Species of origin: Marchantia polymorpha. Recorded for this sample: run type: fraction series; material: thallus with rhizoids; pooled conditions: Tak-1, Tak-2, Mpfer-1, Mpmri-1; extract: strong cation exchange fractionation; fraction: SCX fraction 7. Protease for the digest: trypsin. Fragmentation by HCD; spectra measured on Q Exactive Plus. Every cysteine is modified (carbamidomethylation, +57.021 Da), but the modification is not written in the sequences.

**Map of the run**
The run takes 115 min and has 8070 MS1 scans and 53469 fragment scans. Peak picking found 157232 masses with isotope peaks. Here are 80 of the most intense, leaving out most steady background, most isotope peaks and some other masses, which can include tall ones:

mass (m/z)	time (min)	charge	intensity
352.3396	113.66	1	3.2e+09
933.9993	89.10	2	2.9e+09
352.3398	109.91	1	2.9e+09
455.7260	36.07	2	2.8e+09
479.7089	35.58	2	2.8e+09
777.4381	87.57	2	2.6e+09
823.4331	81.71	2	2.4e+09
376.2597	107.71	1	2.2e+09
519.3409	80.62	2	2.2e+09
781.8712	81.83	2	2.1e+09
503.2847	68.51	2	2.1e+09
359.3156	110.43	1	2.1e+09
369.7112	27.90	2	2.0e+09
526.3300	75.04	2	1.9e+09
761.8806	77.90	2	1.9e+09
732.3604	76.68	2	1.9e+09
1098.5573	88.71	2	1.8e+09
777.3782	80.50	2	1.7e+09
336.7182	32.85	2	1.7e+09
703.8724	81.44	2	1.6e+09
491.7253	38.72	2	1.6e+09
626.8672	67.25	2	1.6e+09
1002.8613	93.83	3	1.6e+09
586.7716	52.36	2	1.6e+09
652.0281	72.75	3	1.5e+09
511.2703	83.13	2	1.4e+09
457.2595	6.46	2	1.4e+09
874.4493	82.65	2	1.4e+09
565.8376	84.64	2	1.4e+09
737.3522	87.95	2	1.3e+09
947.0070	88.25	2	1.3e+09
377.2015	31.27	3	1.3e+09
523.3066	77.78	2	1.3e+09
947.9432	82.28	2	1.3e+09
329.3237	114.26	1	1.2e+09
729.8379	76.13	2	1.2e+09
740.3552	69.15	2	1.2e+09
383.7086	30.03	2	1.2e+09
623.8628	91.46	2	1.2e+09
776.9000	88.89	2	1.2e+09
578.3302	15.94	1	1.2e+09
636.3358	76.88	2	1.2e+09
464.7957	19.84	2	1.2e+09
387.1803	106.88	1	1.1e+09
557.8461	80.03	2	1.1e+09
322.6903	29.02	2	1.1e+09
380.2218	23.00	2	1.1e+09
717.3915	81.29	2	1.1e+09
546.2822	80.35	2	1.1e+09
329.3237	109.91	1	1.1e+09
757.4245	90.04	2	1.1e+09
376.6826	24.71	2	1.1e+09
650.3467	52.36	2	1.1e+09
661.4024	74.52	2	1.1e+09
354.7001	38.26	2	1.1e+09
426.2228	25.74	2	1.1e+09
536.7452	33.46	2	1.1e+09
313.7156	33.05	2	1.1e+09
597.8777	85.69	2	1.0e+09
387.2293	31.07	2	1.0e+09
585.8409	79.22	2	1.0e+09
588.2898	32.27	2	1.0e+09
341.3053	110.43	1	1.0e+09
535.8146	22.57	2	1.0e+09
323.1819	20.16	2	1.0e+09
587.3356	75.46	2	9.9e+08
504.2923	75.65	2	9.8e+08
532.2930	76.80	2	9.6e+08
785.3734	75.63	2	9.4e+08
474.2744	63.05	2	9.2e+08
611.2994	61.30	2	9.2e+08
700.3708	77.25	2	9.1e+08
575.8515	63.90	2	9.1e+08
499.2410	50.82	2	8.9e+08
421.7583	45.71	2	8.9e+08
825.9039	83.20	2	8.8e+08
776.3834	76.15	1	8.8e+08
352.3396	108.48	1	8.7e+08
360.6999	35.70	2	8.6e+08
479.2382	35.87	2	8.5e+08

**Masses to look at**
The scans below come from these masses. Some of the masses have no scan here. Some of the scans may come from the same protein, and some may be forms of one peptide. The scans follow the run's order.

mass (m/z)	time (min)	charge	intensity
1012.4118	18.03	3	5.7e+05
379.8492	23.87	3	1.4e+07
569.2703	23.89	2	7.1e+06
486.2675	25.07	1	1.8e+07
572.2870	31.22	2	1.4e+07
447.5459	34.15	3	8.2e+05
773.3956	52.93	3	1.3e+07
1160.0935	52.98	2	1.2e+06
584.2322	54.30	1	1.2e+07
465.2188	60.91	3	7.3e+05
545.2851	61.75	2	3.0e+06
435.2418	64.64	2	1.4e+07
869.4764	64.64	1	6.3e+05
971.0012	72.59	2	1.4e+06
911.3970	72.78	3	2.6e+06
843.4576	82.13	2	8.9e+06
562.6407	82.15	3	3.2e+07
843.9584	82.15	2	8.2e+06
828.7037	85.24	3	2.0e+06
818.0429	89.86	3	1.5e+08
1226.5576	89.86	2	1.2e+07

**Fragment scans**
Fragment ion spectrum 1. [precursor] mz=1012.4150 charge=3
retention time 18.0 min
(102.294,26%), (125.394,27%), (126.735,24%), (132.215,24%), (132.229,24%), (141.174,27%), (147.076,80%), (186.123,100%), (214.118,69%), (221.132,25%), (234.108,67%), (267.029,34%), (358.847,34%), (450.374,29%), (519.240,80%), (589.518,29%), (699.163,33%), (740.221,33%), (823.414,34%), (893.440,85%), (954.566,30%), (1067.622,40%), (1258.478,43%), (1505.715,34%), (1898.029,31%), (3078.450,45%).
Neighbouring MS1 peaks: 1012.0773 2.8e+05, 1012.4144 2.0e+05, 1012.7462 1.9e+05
Fragment ions: a2 = 186.123 | y1 = 147.076 | y5 = 519.240 | b2 = 214.118 | y2 = 234.108
Peptide call: NVNPEQQHHSM[+15.9949]GGSGHQQGDSGDDPTSSQ as its M+1 isotope
Confidence: 50%
Protein: TCP domain-containing protein (Mp_7g09490, A0AAF6BXS8), if the peptide is right

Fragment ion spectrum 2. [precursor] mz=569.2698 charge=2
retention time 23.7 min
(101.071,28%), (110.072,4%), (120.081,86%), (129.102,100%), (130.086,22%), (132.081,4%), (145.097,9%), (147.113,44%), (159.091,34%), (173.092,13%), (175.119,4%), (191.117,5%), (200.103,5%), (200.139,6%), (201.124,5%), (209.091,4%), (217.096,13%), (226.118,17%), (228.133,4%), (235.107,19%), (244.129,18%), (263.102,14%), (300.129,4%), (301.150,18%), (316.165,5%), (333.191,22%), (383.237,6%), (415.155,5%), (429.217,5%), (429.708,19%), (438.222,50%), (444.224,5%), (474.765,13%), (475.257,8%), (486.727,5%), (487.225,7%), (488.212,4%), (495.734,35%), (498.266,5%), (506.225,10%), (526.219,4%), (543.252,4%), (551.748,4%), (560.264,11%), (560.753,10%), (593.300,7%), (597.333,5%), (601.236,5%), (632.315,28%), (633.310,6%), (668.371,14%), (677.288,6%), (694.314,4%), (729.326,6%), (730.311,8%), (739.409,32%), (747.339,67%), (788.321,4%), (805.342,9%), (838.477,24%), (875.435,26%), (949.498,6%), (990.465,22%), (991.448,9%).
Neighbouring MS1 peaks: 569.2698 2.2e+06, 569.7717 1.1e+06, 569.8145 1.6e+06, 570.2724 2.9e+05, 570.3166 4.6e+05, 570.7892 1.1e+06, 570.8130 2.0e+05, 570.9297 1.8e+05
Fragment ions: y1-H2O = 129.102 | immonium F = 120.081 | y6 = 747.339 | y7++ = 438.222 | y1 = 147.113 | y8++ = 495.734 | immonium W = 159.091 | immonium Q = 101.071 | y5 = 632.315 | y7 = 875.435 | y2 = 333.191 | y1-NH3 = 130.086 | y8 = 990.465 | a2 = 235.107 | y7-NH3++ = 429.708 | internal-DK = 244.129 | b2 = 263.102 | p-H2O++ = 560.264 | b4 = 506.225 | p-NH3++ = 560.753 | b7 = 805.342 | y6-NH3 = 730.311 | y8-NH3++ = 487.225 | y6-H2O = 729.326 | b6 = 677.288 | internal-DGNQ = 415.155 | y8-H2O++ = 486.727 | y3-NH3 = 444.224 | y2-NH3 = 316.165 | y7-H2O++ = 429.217 | internal-GNQ = 300.129 | b4-H2O = 488.212 | b7-NH3 = 788.321
Peptide call: FDKDGNQWK
Confidence: 99%
Protein: RanBD1 domain-containing protein (AXG93_3105s1000, A0A176WK04)
Apparently also in the isolation window: TAQVAAVDHVK (2+), giving b2 = 173.092 | b3 = 301.150 | y3 = 383.237 | y4 = 498.266 | y5 = 597.333 | y6 = 668.371 | y7 = 739.409 | y8 = 838.477

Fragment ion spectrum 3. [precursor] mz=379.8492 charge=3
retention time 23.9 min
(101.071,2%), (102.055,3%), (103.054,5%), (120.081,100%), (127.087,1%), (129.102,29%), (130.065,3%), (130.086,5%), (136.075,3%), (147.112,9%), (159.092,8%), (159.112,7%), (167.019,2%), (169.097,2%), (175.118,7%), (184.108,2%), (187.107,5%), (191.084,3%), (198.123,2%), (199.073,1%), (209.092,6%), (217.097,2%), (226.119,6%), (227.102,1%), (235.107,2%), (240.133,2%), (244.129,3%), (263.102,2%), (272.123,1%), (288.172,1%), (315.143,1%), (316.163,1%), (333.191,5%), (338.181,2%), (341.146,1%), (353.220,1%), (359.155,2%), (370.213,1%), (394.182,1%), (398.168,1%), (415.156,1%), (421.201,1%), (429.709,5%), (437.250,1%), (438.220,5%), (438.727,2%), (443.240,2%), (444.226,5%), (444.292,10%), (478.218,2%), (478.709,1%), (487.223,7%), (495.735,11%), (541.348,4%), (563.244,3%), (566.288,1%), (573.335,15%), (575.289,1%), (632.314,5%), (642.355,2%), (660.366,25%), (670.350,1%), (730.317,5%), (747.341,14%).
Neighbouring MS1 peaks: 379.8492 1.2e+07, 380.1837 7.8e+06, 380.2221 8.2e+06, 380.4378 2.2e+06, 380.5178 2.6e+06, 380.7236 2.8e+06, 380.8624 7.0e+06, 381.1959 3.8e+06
Same neutral mass as scan 2, at another charge and at about the same time. The peaks in common include that scan's b2, y1, y2, y5, y6, y7++ and y8++.
Fragment ions: immonium F = 120.081 | y1-H2O = 129.102 | y6 = 747.341 | y8++ = 495.735 | y1 = 147.112 | immonium W = 159.092 | y8-NH3++ = 487.223 | y5 = 632.314 | y2 = 333.191 | y6-NH3 = 730.317 | y7-NH3++ = 429.709 | y3-NH3 = 444.226 | y1-NH3 = 130.086 | y7++ = 438.220 | internal-DK = 244.129 | b5 = 563.244 | b2 = 263.102 | a2 = 235.107 | y3-H2O = 443.240 | internal-DKD = 359.155 | immonium Q = 101.071 | internal-QW = 315.143 | y2-NH3 = 316.163 | y4 = 575.289 | internal-DGNQ = 415.156
Peptide call: FDKDGNQWK
Confidence: 99%
Protein: RanBD1 domain-containing protein (AXG93_3105s1000, A0A176WK04)

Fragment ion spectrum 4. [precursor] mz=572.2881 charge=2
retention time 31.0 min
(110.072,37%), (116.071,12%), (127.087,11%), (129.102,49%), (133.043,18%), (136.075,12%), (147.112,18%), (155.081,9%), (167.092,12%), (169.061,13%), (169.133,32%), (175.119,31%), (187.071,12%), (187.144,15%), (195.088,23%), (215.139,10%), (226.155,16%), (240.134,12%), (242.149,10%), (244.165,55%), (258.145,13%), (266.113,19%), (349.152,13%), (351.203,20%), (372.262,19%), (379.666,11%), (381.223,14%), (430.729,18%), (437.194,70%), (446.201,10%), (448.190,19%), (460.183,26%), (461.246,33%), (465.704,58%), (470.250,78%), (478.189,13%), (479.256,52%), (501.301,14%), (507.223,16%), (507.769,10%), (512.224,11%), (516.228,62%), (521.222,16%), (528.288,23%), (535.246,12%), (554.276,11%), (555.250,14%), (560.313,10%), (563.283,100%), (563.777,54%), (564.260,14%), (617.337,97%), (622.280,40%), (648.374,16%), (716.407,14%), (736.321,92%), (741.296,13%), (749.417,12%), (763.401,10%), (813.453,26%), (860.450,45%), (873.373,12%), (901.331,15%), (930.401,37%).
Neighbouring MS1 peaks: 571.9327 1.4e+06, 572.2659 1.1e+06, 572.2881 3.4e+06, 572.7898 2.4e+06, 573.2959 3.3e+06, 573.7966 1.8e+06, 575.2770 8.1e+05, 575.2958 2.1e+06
Fragment ions: nothing assigned
Peptide call: none found

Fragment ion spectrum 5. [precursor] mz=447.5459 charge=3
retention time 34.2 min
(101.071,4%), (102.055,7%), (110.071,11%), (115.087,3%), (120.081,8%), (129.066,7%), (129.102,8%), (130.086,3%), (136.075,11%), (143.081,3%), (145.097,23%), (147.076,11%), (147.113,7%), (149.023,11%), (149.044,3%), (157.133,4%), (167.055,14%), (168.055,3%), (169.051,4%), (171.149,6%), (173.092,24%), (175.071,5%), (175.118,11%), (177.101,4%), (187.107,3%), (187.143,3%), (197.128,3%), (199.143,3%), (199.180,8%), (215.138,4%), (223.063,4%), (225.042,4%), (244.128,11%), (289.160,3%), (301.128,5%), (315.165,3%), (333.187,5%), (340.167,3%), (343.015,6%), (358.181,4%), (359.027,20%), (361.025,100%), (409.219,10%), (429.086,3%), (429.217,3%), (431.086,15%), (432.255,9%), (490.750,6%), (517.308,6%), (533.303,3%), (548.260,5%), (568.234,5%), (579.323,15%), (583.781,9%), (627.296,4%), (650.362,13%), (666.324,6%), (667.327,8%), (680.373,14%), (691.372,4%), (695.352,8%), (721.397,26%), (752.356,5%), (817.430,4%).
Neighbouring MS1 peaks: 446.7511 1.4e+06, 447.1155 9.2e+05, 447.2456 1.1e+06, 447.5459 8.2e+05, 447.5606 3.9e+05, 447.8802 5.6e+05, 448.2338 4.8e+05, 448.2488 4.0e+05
Fragment ions: y5 = 680.373 | a2 = 147.076 | immonium H = 110.071 | y1 = 175.118 | immonium Y = 136.075 | y6++ = 409.219 | y9++ = 583.781 | y7++ = 490.750 | y4 = 517.308 | b2 = 175.071 | y8++ = 548.260 | y10++ = 627.296 | immonium Q = 101.071 | y6 = 817.430
Peptide call: SSADYHYQTLR
Confidence: 99%
Protein: poly(A)-specific ribonuclease (AXG93_1847s1350, A0A176VH30)
Apparently also in the isolation window: TAAAFVSAR (2+), giving b2 = 173.092 | b3 = 244.128 | b4 = 315.165 | y3 = 333.187 | y4 = 432.255 | y5 = 579.323 | y6 = 650.362 | y7 = 721.397

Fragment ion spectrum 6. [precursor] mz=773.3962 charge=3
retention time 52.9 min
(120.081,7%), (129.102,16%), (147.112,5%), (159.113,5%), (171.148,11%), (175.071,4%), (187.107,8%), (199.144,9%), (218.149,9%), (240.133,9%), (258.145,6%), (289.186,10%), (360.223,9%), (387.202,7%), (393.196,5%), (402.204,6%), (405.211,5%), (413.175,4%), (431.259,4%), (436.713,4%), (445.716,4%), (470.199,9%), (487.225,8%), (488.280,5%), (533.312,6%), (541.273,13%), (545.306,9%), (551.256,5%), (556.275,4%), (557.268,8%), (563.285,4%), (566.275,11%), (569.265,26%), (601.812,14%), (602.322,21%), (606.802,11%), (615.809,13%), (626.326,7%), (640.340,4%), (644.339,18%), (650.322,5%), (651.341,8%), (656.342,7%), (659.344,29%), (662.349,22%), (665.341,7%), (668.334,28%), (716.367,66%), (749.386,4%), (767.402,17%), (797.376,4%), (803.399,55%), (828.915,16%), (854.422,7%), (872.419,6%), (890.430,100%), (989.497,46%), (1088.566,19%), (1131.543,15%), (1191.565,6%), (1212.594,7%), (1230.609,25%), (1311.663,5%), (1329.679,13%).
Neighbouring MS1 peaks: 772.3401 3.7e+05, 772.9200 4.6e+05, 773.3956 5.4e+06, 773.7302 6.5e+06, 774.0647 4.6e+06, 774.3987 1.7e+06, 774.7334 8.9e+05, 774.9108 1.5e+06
Fragment ions: y12 = 890.430 | y10 = 716.367 | y11 = 803.399 | y13 = 989.497 | y9 = 659.344 | b14 = 1230.609 | b6 = 662.349 | y8 = 602.322 | y14 = 1088.566 | b6-H2O = 644.339 | y22++ = 828.915 | y1-H2O = 129.102 | b13 = 1131.543 | b15 = 1329.679 | b14++ = 615.809 | internal-VV-CO = 171.148 | b13++ = 566.275 | b14-H2O++ = 606.802 | y3 = 289.186 | y4 = 360.223 | y7 = 545.306 | internal-VV = 199.144 | y2 = 218.149 | b2-H2O = 240.133 | b13-H2O++ = 557.268 | internal-SV = 187.107 | y17++ = 651.341 | b15++ = 665.341 | b15-H2O++ = 656.342 | b3-H2O = 387.202 | b14-H2O = 1212.594 | immonium F = 120.081 | y12-H2O = 872.419 | y11++ = 402.204 | b2 = 258.145 | b15-H2O = 1311.663 | y11-H2O++ = 393.196 | b3 = 405.211 | y1 = 147.112 | y6 = 488.280 | internal-SV-CO = 159.113 | b17-H2O++ = 749.386 | y12++ = 445.716 | b5 = 563.285 | y5 = 431.259 | internal-SS = 175.071 | y12-H2O++ = 436.713 | internal-PSGGGG = 413.175
Peptide call: EKFASVPSGGGGGVVVSSGGGGGAAAAK
Confidence: 99%
Protein: Uncharacterized protein (AXG93_2145s1470, A0A176VYG5)

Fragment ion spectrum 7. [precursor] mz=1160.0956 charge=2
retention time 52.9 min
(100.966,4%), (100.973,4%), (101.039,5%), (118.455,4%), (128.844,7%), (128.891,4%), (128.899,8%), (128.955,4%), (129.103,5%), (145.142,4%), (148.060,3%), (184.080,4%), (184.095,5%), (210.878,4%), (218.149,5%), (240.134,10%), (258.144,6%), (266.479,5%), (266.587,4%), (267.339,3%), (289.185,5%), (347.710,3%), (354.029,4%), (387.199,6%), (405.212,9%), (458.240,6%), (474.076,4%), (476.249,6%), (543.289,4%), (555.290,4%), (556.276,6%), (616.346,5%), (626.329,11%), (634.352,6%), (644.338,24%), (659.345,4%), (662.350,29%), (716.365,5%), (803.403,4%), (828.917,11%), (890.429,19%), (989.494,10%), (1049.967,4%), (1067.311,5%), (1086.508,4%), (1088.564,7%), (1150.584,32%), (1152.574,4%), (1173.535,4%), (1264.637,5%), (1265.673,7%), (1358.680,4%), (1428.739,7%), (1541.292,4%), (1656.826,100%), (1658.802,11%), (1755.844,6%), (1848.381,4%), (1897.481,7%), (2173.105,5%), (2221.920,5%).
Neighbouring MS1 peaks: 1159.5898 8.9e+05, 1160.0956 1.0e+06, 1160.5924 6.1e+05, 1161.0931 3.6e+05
Fragment ions: y22 = 1656.826 | p-H2O++ = 1150.584 | b6 = 662.350 | b6-H2O = 644.338 | y12 = 890.429 | y22++ = 828.917 | b2-H2O = 240.134 | y13 = 989.494 | b3 = 405.212 | b16 = 1428.739 | y14 = 1088.564 | b4-H2O = 458.240 | b21-H2O = 1755.844 | a6 = 634.352 | b2 = 258.144 | b4 = 476.249 | b3-H2O = 387.199 | y3 = 289.185 | y10 = 716.365 | y1-H2O = 129.103 | y2 = 218.149 | y9 = 659.345 | y11 = 803.403
Peptide call: EKFASVPSGGGGGVVVSSGGGGGAAAAK as its M+1 isotope
Confidence: 90%
Protein: Uncharacterized protein (AXG93_2145s1470, A0A176VYG5)

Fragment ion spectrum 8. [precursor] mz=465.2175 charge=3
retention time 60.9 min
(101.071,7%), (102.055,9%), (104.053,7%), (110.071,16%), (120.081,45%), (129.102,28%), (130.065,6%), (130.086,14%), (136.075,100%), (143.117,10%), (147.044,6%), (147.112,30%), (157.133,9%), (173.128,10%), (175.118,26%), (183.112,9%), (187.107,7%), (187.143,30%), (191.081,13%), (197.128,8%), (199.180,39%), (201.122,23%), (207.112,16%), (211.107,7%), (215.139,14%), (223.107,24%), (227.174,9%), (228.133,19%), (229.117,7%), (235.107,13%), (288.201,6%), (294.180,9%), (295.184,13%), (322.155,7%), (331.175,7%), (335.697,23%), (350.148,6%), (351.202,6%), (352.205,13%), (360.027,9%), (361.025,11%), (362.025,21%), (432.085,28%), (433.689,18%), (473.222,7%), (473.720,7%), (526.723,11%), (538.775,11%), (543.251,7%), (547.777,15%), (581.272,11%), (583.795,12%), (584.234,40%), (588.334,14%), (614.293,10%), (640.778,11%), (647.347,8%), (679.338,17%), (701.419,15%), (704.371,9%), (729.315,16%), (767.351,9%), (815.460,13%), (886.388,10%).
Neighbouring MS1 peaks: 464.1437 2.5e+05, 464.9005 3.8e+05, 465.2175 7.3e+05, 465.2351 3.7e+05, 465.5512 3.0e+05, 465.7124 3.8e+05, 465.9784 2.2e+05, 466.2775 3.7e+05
Fragment ions: immonium Y = 136.075 | immonium F = 120.081 | y9++ = 584.234 | a2 = 199.180 | y1 = 175.118 | y6++ = 433.689 | y5 = 729.315 | immonium H = 110.071 | y8++ = 526.723 | y10++ = 640.778 | y4 = 614.293 | b2 = 227.174 | immonium E = 102.055
Peptide call: LLDADHDYFER
Confidence: 99%
Protein: PLAT domain-containing protein (AXG93_163s1410, A0A176VC70)

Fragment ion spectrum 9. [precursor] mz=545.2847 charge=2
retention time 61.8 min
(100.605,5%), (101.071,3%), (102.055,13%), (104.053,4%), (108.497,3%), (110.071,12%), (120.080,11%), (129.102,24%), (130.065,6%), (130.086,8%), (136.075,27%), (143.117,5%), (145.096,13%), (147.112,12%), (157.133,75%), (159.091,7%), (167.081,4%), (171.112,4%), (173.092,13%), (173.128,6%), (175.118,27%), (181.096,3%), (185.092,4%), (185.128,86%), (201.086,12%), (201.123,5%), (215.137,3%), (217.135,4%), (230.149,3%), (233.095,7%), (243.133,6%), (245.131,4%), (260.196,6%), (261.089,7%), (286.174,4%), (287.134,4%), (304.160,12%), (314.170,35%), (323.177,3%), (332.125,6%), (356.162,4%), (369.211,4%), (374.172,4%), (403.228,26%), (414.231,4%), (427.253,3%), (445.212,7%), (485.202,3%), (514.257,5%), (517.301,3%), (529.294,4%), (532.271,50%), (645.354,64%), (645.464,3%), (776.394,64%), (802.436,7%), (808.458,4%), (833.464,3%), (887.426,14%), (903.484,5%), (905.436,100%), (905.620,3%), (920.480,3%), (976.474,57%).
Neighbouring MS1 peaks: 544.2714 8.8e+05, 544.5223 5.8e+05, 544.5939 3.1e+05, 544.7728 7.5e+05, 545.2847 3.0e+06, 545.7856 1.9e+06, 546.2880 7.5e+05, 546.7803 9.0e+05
Fragment ions: y7 = 905.436 | b2 = 185.128 | a2 = 157.133 | y5 = 645.354 | y6 = 776.394 | y8 = 976.474 | y4 = 532.271 | b3 = 314.170 | y1 = 175.118 | y3 = 403.228 | y7-H2O = 887.426 | internal-AE-CO = 173.092 | immonium E = 102.055 | y2 = 304.160 | internal-AE = 201.086 | b4 = 445.212 | internal-EM-CO = 233.095 | internal-EM = 261.089 | internal-LE = 243.133 | internal-AEM = 332.125 | y4-H2O = 514.257 | internal-EML-H2O = 356.162 | immonium M = 104.053 | internal-EML = 374.172 | internal-ML = 245.131 | internal-ML-CO = 217.135 | a3 = 286.174 | y2-NH3 = 287.134 | internal-LE-CO = 215.137 | y5++ = 323.177
Peptide call: LAEMLEVER
Confidence: 99%
Protein: poly(A)-specific ribonuclease (AXG93_1847s1350, A0A176VH30)

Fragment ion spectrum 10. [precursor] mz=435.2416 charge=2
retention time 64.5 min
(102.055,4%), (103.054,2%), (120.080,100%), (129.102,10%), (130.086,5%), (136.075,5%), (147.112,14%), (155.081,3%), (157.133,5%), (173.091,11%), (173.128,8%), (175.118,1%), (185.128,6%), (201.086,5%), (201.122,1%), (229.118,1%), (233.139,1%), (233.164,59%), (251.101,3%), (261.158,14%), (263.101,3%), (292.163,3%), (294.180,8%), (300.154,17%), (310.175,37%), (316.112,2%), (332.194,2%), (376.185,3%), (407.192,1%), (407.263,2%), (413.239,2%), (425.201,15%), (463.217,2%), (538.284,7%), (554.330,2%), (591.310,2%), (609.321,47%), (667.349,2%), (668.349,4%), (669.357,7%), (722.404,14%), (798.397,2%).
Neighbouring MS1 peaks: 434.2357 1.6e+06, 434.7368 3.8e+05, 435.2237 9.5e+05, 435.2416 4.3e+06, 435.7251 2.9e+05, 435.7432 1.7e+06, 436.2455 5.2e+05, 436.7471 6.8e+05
Fragment ions: immonium F = 120.080 | a2 = 233.164 | y5 = 609.321 | y2 = 310.175 | internal-AID = 300.154 | y3 = 425.201 | b2 = 261.158 | y1 = 147.112 | y6 = 722.404 | y1-H2O = 129.102 | y4 = 538.284 | internal-LA = 185.128 | internal-LA-CO = 157.133 | y1-NH3 = 130.086 | immonium Y = 136.075 | y2-H2O = 292.163 | internal-LAID = 413.239 | internal-AIDY = 463.217 | b3 = 332.194 | y5-H2O = 591.310 | internal-ID-CO = 201.122 | y3-H2O = 407.192 | internal-ID = 229.118
Peptide call: FLAIDYK
Confidence: 99%
Protein: Uncharacterized protein (AXG93_3083s1080, A0A176VTV2)

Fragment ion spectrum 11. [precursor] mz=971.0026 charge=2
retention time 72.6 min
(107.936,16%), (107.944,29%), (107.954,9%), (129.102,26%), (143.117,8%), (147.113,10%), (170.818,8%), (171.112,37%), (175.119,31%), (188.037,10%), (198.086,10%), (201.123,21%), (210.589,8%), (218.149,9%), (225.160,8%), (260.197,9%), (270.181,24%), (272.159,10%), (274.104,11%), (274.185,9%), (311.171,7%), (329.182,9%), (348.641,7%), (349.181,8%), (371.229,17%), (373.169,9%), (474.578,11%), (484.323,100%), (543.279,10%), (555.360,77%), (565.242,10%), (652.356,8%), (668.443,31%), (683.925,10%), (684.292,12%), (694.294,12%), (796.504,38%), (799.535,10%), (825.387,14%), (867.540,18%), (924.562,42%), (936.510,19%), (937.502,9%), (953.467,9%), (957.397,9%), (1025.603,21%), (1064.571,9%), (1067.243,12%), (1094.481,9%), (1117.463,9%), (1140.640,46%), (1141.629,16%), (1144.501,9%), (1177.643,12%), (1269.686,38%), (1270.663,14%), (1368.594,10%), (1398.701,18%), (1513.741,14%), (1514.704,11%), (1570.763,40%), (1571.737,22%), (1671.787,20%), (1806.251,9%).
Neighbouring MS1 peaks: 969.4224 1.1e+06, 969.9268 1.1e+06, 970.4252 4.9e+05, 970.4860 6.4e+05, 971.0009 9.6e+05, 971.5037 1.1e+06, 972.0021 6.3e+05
Fragment ions: y4 = 484.323 | y5 = 555.360 | y11 = 1140.640 | y9 = 924.562 | y15 = 1570.763 | y7 = 796.504 | y12 = 1269.686 | b2 = 171.112 | y1 = 175.119 | y6 = 668.443 | b3 = 270.181 | internal-VT = 201.123 | y10 = 1025.603 | y13 = 1398.701 | y8 = 867.540 | b4 = 371.229 | y14 = 1513.741 | internal-TGD = 274.104 | b6 = 543.279 | internal-AVT = 272.159 | internal-AVTG = 329.182 | y2 = 274.185 | internal-VTGD = 373.169 | a2 = 143.117
Peptide call: VAVTGDEEDTGAQIAPIVR
Confidence: 99%
Protein: RanBD1 domain-containing protein (AXG93_3105s1000, A0A176WK04)

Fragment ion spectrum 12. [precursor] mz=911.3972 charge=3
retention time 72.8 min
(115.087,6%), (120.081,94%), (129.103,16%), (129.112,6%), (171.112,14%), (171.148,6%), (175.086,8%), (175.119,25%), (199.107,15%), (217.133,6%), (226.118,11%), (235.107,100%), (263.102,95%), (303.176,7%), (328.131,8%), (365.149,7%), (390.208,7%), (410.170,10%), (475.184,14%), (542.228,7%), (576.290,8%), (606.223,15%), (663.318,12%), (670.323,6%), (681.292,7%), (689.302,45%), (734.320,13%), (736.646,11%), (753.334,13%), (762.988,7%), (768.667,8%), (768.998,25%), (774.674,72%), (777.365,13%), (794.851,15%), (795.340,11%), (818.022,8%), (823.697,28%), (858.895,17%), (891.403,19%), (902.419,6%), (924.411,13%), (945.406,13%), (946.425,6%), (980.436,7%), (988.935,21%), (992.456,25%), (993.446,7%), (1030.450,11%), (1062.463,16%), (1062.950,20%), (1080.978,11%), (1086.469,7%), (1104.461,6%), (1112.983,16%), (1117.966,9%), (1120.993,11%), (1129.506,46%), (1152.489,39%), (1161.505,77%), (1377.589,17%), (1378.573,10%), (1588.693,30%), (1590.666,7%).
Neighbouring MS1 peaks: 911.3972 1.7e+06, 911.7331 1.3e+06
Fragment ions: nothing assigned
Peptide call: unidentified

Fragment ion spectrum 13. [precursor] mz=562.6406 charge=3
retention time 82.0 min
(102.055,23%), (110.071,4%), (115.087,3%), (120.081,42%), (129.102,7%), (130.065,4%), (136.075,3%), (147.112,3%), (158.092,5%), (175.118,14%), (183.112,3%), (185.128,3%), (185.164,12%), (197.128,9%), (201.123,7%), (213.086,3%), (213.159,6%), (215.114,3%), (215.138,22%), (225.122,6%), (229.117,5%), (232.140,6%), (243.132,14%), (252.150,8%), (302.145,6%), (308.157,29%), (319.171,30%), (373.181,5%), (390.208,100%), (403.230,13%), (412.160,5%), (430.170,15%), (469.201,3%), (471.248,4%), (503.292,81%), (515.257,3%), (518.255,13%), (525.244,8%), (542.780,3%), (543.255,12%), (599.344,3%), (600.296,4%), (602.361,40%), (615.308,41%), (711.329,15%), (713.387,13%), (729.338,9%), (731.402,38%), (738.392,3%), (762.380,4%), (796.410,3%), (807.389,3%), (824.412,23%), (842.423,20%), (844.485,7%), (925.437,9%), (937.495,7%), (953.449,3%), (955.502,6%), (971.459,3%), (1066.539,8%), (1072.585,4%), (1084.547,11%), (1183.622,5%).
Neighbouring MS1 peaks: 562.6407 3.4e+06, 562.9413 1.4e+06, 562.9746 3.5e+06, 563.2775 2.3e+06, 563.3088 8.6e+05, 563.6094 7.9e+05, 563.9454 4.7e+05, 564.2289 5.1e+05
Fragment ions: y4 = 390.208 | y5 = 503.292 | y6 = 602.361 | y7 = 731.402 | y3 = 319.171 | b7-H2O = 824.412 | a1 = 102.055 | a2 = 215.138 | b7 = 842.423 | b6-H2O = 711.329 | b2 = 243.132 | y1 = 175.118 | y7-H2O = 713.387 | internal-VI-CO = 185.164 | b9 = 1084.547 | b6 = 729.338 | b9-H2O = 1066.539 | y5++ = 252.150 | internal-DI-CO = 201.123 | b8-H2O = 937.495 | y8 = 844.485 | y3-NH3 = 302.145 | internal-VI = 213.159 | b2-H2O = 225.122 | y2 = 232.140 | b8 = 955.502 | y1-NH3 = 158.092 | internal-DI = 229.117 | b10 = 1183.622 | y4-NH3 = 373.181 | internal-IA = 185.128 | b9++ = 542.780 | y2-NH3 = 215.114
Peptide call: ELENKDILEVIASGR
Confidence: 99%
Protein: Uncharacterized protein (AXG93_2145s1470, A0A176VYG5)

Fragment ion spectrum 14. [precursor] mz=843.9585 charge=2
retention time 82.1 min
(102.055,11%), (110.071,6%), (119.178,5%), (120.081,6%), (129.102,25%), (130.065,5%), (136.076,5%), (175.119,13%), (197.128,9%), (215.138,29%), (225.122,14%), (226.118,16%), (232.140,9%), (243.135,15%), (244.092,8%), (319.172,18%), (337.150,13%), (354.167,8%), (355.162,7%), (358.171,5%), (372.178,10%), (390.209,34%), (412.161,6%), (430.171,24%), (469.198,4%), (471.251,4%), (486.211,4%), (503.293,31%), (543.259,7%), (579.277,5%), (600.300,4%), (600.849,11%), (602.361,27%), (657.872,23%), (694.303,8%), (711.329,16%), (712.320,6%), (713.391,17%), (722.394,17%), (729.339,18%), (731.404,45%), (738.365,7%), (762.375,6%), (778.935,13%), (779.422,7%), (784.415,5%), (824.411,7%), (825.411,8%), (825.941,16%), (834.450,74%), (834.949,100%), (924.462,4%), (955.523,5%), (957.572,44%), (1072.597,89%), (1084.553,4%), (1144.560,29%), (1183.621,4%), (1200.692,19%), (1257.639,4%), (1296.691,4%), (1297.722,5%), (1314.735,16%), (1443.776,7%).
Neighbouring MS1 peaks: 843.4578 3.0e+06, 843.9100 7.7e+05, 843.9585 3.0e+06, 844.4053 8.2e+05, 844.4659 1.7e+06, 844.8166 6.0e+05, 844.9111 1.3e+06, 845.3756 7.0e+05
Fragment ions: p-NH3++ = 834.949 | y10 = 1072.597 | p-H2O++ = 834.450 | y7 = 731.404 | y9 = 957.572 | y4 = 390.209 | y5 = 503.293 | a2 = 215.138 | y6 = 602.361 | y12++ = 657.872 | y11 = 1200.692 | y3 = 319.172 | b6 = 729.339 | y7-H2O = 713.391 | y13++ = 722.394 | y12 = 1314.735 | b6-H2O = 711.329 | b2 = 243.135 | b2-H2O = 225.122 | y14++ = 778.935 | y1 = 175.119 | y11++ = 600.849 | a1 = 102.055 | b3 = 372.178 | y2 = 232.140 | b3-H2O = 354.167 | b7-H2O M+1 = 825.411 | internal-EN = 244.092 | y13 = 1443.776 | b7-H2O = 824.411 | b6-NH3 = 712.320 | internal-NKD = 358.171 | b10 = 1183.621 | b11 = 1296.691 | b9 = 1084.553
Peptide call: ELENKDILEVIASGR as its M+1 isotope
Confidence: 99%
Protein: Uncharacterized protein (AXG93_2145s1470, A0A176VYG5)

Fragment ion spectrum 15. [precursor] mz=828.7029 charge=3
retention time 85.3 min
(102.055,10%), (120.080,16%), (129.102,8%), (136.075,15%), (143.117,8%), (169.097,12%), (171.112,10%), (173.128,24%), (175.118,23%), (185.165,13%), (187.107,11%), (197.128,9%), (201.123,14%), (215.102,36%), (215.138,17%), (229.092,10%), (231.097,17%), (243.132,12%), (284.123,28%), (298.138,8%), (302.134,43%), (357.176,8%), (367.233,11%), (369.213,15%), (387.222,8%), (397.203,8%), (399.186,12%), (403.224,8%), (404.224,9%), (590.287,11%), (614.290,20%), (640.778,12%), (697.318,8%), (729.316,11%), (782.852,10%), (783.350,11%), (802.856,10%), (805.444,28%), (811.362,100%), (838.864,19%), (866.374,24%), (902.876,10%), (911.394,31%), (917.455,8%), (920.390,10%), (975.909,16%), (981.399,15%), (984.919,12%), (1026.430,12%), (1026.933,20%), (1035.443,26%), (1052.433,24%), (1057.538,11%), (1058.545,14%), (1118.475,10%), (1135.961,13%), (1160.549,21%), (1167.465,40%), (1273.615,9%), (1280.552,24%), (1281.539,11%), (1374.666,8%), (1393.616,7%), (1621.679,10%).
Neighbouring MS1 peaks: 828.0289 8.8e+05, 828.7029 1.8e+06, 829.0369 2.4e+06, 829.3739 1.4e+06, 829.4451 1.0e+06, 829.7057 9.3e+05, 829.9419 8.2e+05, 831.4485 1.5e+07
Compared with scan 8, the neutral mass is about 1090.46 Da heavier. Shared peaks include that scan's y1, y4, y5 and y10++.
Fragment ions: y14++ = 811.362 | b3 = 302.134 | y9 = 1167.465 | b2 = 215.102 | y15-H2O++ = 911.394 | b3-H2O = 284.123 | y17++ = 1035.443 | y8 = 1052.433 | y6 = 866.374 | internal-SL-CO = 173.128 | y10 = 1280.552 | y1 = 175.118 | y4 = 614.290 | y17-NH3++ = 1026.933 | internal-LT = 215.138 | internal-TE = 231.097 | immonium F = 120.080 | y16-H2O++ = 975.909 | immonium Y = 136.075 | y7 = 981.399 | internal-SL = 201.123 | y17-H2O++ = 1026.430 | y10++ = 640.778 | y16++ = 984.919 | y13++ M+1 = 783.350 | y5 = 729.316 | a2 = 187.107 | y13++ = 782.852 | b8 = 920.390 | immonium E = 102.055 | y14-NH3++ = 802.856 | internal-GGN = 229.092 | internal-LT-H2O = 197.128 | y11++ = 697.318 | b4-H2O = 397.203 | y11 = 1393.616
Peptide call: VDSLTEW[+31.9898]GGNLLDADHDYFER
Confidence: 85%
Protein: PLAT domain-containing protein (AXG93_163s1410, A0A176VC70)

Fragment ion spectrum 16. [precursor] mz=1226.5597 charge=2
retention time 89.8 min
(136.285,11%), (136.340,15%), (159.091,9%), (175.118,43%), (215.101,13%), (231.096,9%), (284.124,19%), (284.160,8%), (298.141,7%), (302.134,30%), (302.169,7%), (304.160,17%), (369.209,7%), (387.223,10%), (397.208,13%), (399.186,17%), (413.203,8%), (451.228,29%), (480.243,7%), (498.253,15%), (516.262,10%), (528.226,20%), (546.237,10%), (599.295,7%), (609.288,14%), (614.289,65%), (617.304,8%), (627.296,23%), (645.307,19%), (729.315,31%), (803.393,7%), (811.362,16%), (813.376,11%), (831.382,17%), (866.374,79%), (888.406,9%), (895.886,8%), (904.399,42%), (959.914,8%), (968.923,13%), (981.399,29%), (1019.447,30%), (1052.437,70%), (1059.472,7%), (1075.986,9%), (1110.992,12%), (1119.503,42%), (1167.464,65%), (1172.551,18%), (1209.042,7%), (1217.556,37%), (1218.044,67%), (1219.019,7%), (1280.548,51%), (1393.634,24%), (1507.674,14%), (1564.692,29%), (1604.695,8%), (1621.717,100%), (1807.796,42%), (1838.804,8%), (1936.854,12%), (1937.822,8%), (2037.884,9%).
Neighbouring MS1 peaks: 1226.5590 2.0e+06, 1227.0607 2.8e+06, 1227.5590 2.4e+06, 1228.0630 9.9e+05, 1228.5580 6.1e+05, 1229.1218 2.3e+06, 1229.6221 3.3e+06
Compared with scan 15, the neutral mass is about 31.98 Da lighter. Recurring here: scan 15's y5, y6, y7, y8, y9, y10, y11 and y14++. Moved by the same mass, divided by the ion's charge: scan 15's b8 to 888.406, y16++ to 968.923, y17++ to 1019.447.
Fragment ions: y14 = 1621.717 | y6 = 866.374 | y8 = 1052.437 | p-NH3++ = 1218.044 | y9 = 1167.464 | y4 = 614.289 | y10 = 1280.548 | y1 = 175.118 | y19++ = 1119.503 | y15 = 1807.796 | y15++ = 904.399 | y5 = 729.315 | y17++ = 1019.447 | b3 = 302.134 | y7 = 981.399 | y13 = 1564.692 | y3 = 451.228 | y11 = 1393.634 | b6-H2O = 627.296 | b6 = 645.307 | b3-H2O = 284.124 | b11 = 1172.551 | b7 = 831.382 | y2 = 304.160 | y14++ = 811.362 | b5-H2O = 498.253 | y12 = 1507.674 | y16++ = 968.923 | b4-H2O = 397.208 | b2 = 215.101 | y19-NH3++ = 1110.992 | b7-H2O = 813.376 | b5 = 516.262 | b8 = 888.406 | internal-TE = 231.096 | immonium W = 159.091 | y17 = 2037.884 | y18++ = 1075.986 | internal-SLT-H2O = 284.160 | y15-NH3++ = 895.886 | y16-H2O++ = 959.914 | y14-NH3 = 1604.695 | b17 = 1838.804 | a7 = 803.393 | internal-SLT = 302.169 | b10 = 1059.472
Peptide call: VDSLTEWGGNLLDADHDYFER
Confidence: 99%
Protein: PLAT domain-containing protein (AXG93_163s1410, A0A176VC70)

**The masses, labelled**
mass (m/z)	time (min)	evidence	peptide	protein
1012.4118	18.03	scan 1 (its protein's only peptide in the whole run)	NVNPEQQHHSM[+15.9949]GGSGHQQGDSGDDPTSSQ as its M+1 isotope (only a guess)	TCP domain-containing protein (A0AAF6BXS8), if the peptide is right (rests on one peptide)
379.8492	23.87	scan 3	FDKDGNQWK	RanBD1 domain-containing protein (A0A176WK04)
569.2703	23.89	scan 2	FDKDGNQWK	RanBD1 domain-containing protein (A0A176WK04)
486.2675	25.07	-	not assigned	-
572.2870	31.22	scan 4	not assigned	-
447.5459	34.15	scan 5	SSADYHYQTLR	poly(A)-specific ribonuclease (A0A176VH30)
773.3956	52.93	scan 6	EKFASVPSGGGGGVVVSSGGGGGAAAAK	Uncharacterized protein (A0A176VYG5)
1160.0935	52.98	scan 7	EKFASVPSGGGGGVVVSSGGGGGAAAAK as its M+1 isotope	Uncharacterized protein (A0A176VYG5)
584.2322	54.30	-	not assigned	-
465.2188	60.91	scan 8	LLDADHDYFER	PLAT domain-containing protein (A0A176VC70)
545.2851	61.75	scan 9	LAEMLEVER	poly(A)-specific ribonuclease (A0A176VH30)
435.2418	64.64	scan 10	FLAIDYK	Uncharacterized protein (A0A176VTV2)
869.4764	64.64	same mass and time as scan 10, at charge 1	FLAIDYK	Uncharacterized protein (A0A176VTV2)
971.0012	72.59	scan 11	VAVTGDEEDTGAQIAPIVR	RanBD1 domain-containing protein (A0A176WK04)
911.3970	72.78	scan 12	not assigned	-
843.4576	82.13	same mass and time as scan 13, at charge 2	ELENKDILEVIASGR	Uncharacterized protein (A0A176VYG5)
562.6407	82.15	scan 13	ELENKDILEVIASGR	Uncharacterized protein (A0A176VYG5)
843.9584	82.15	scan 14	ELENKDILEVIASGR as its M+1 isotope	Uncharacterized protein (A0A176VYG5)
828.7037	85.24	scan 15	VDSLTEW[+31.9898]GGNLLDADHDYFER	PLAT domain-containing protein (A0A176VC70)
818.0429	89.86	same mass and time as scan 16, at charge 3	VDSLTEWGGNLLDADHDYFER	PLAT domain-containing protein (A0A176VC70)
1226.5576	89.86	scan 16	VDSLTEWGGNLLDADHDYFER	PLAT domain-containing protein (A0A176VC70)

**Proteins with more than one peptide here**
- Scans 2, 3 and 11: 2 peptides of RanBD1 domain-containing protein (AXG93_3105s1000, A0A176WK04). These scans cover residues 59-77 and 103-111 of its 240 residues.
- Scans 5 and 9: 2 peptides of poly(A)-specific ribonuclease (AXG93_1847s1350, A0A176VH30). These scans cover residues 56-66 and 217-225 of its 360 residues.
- Scans 6, 7, 13 and 14: 2 peptides of Uncharacterized protein (AXG93_2145s1470, A0A176VYG5). These scans cover residues 45-87 of its 113 residues.
- Scans 8, 15 and 16: 2 peptides of PLAT domain-containing protein (AXG93_163s1410, A0A176VC70). These scans cover residues 60-80 of its 167 residues.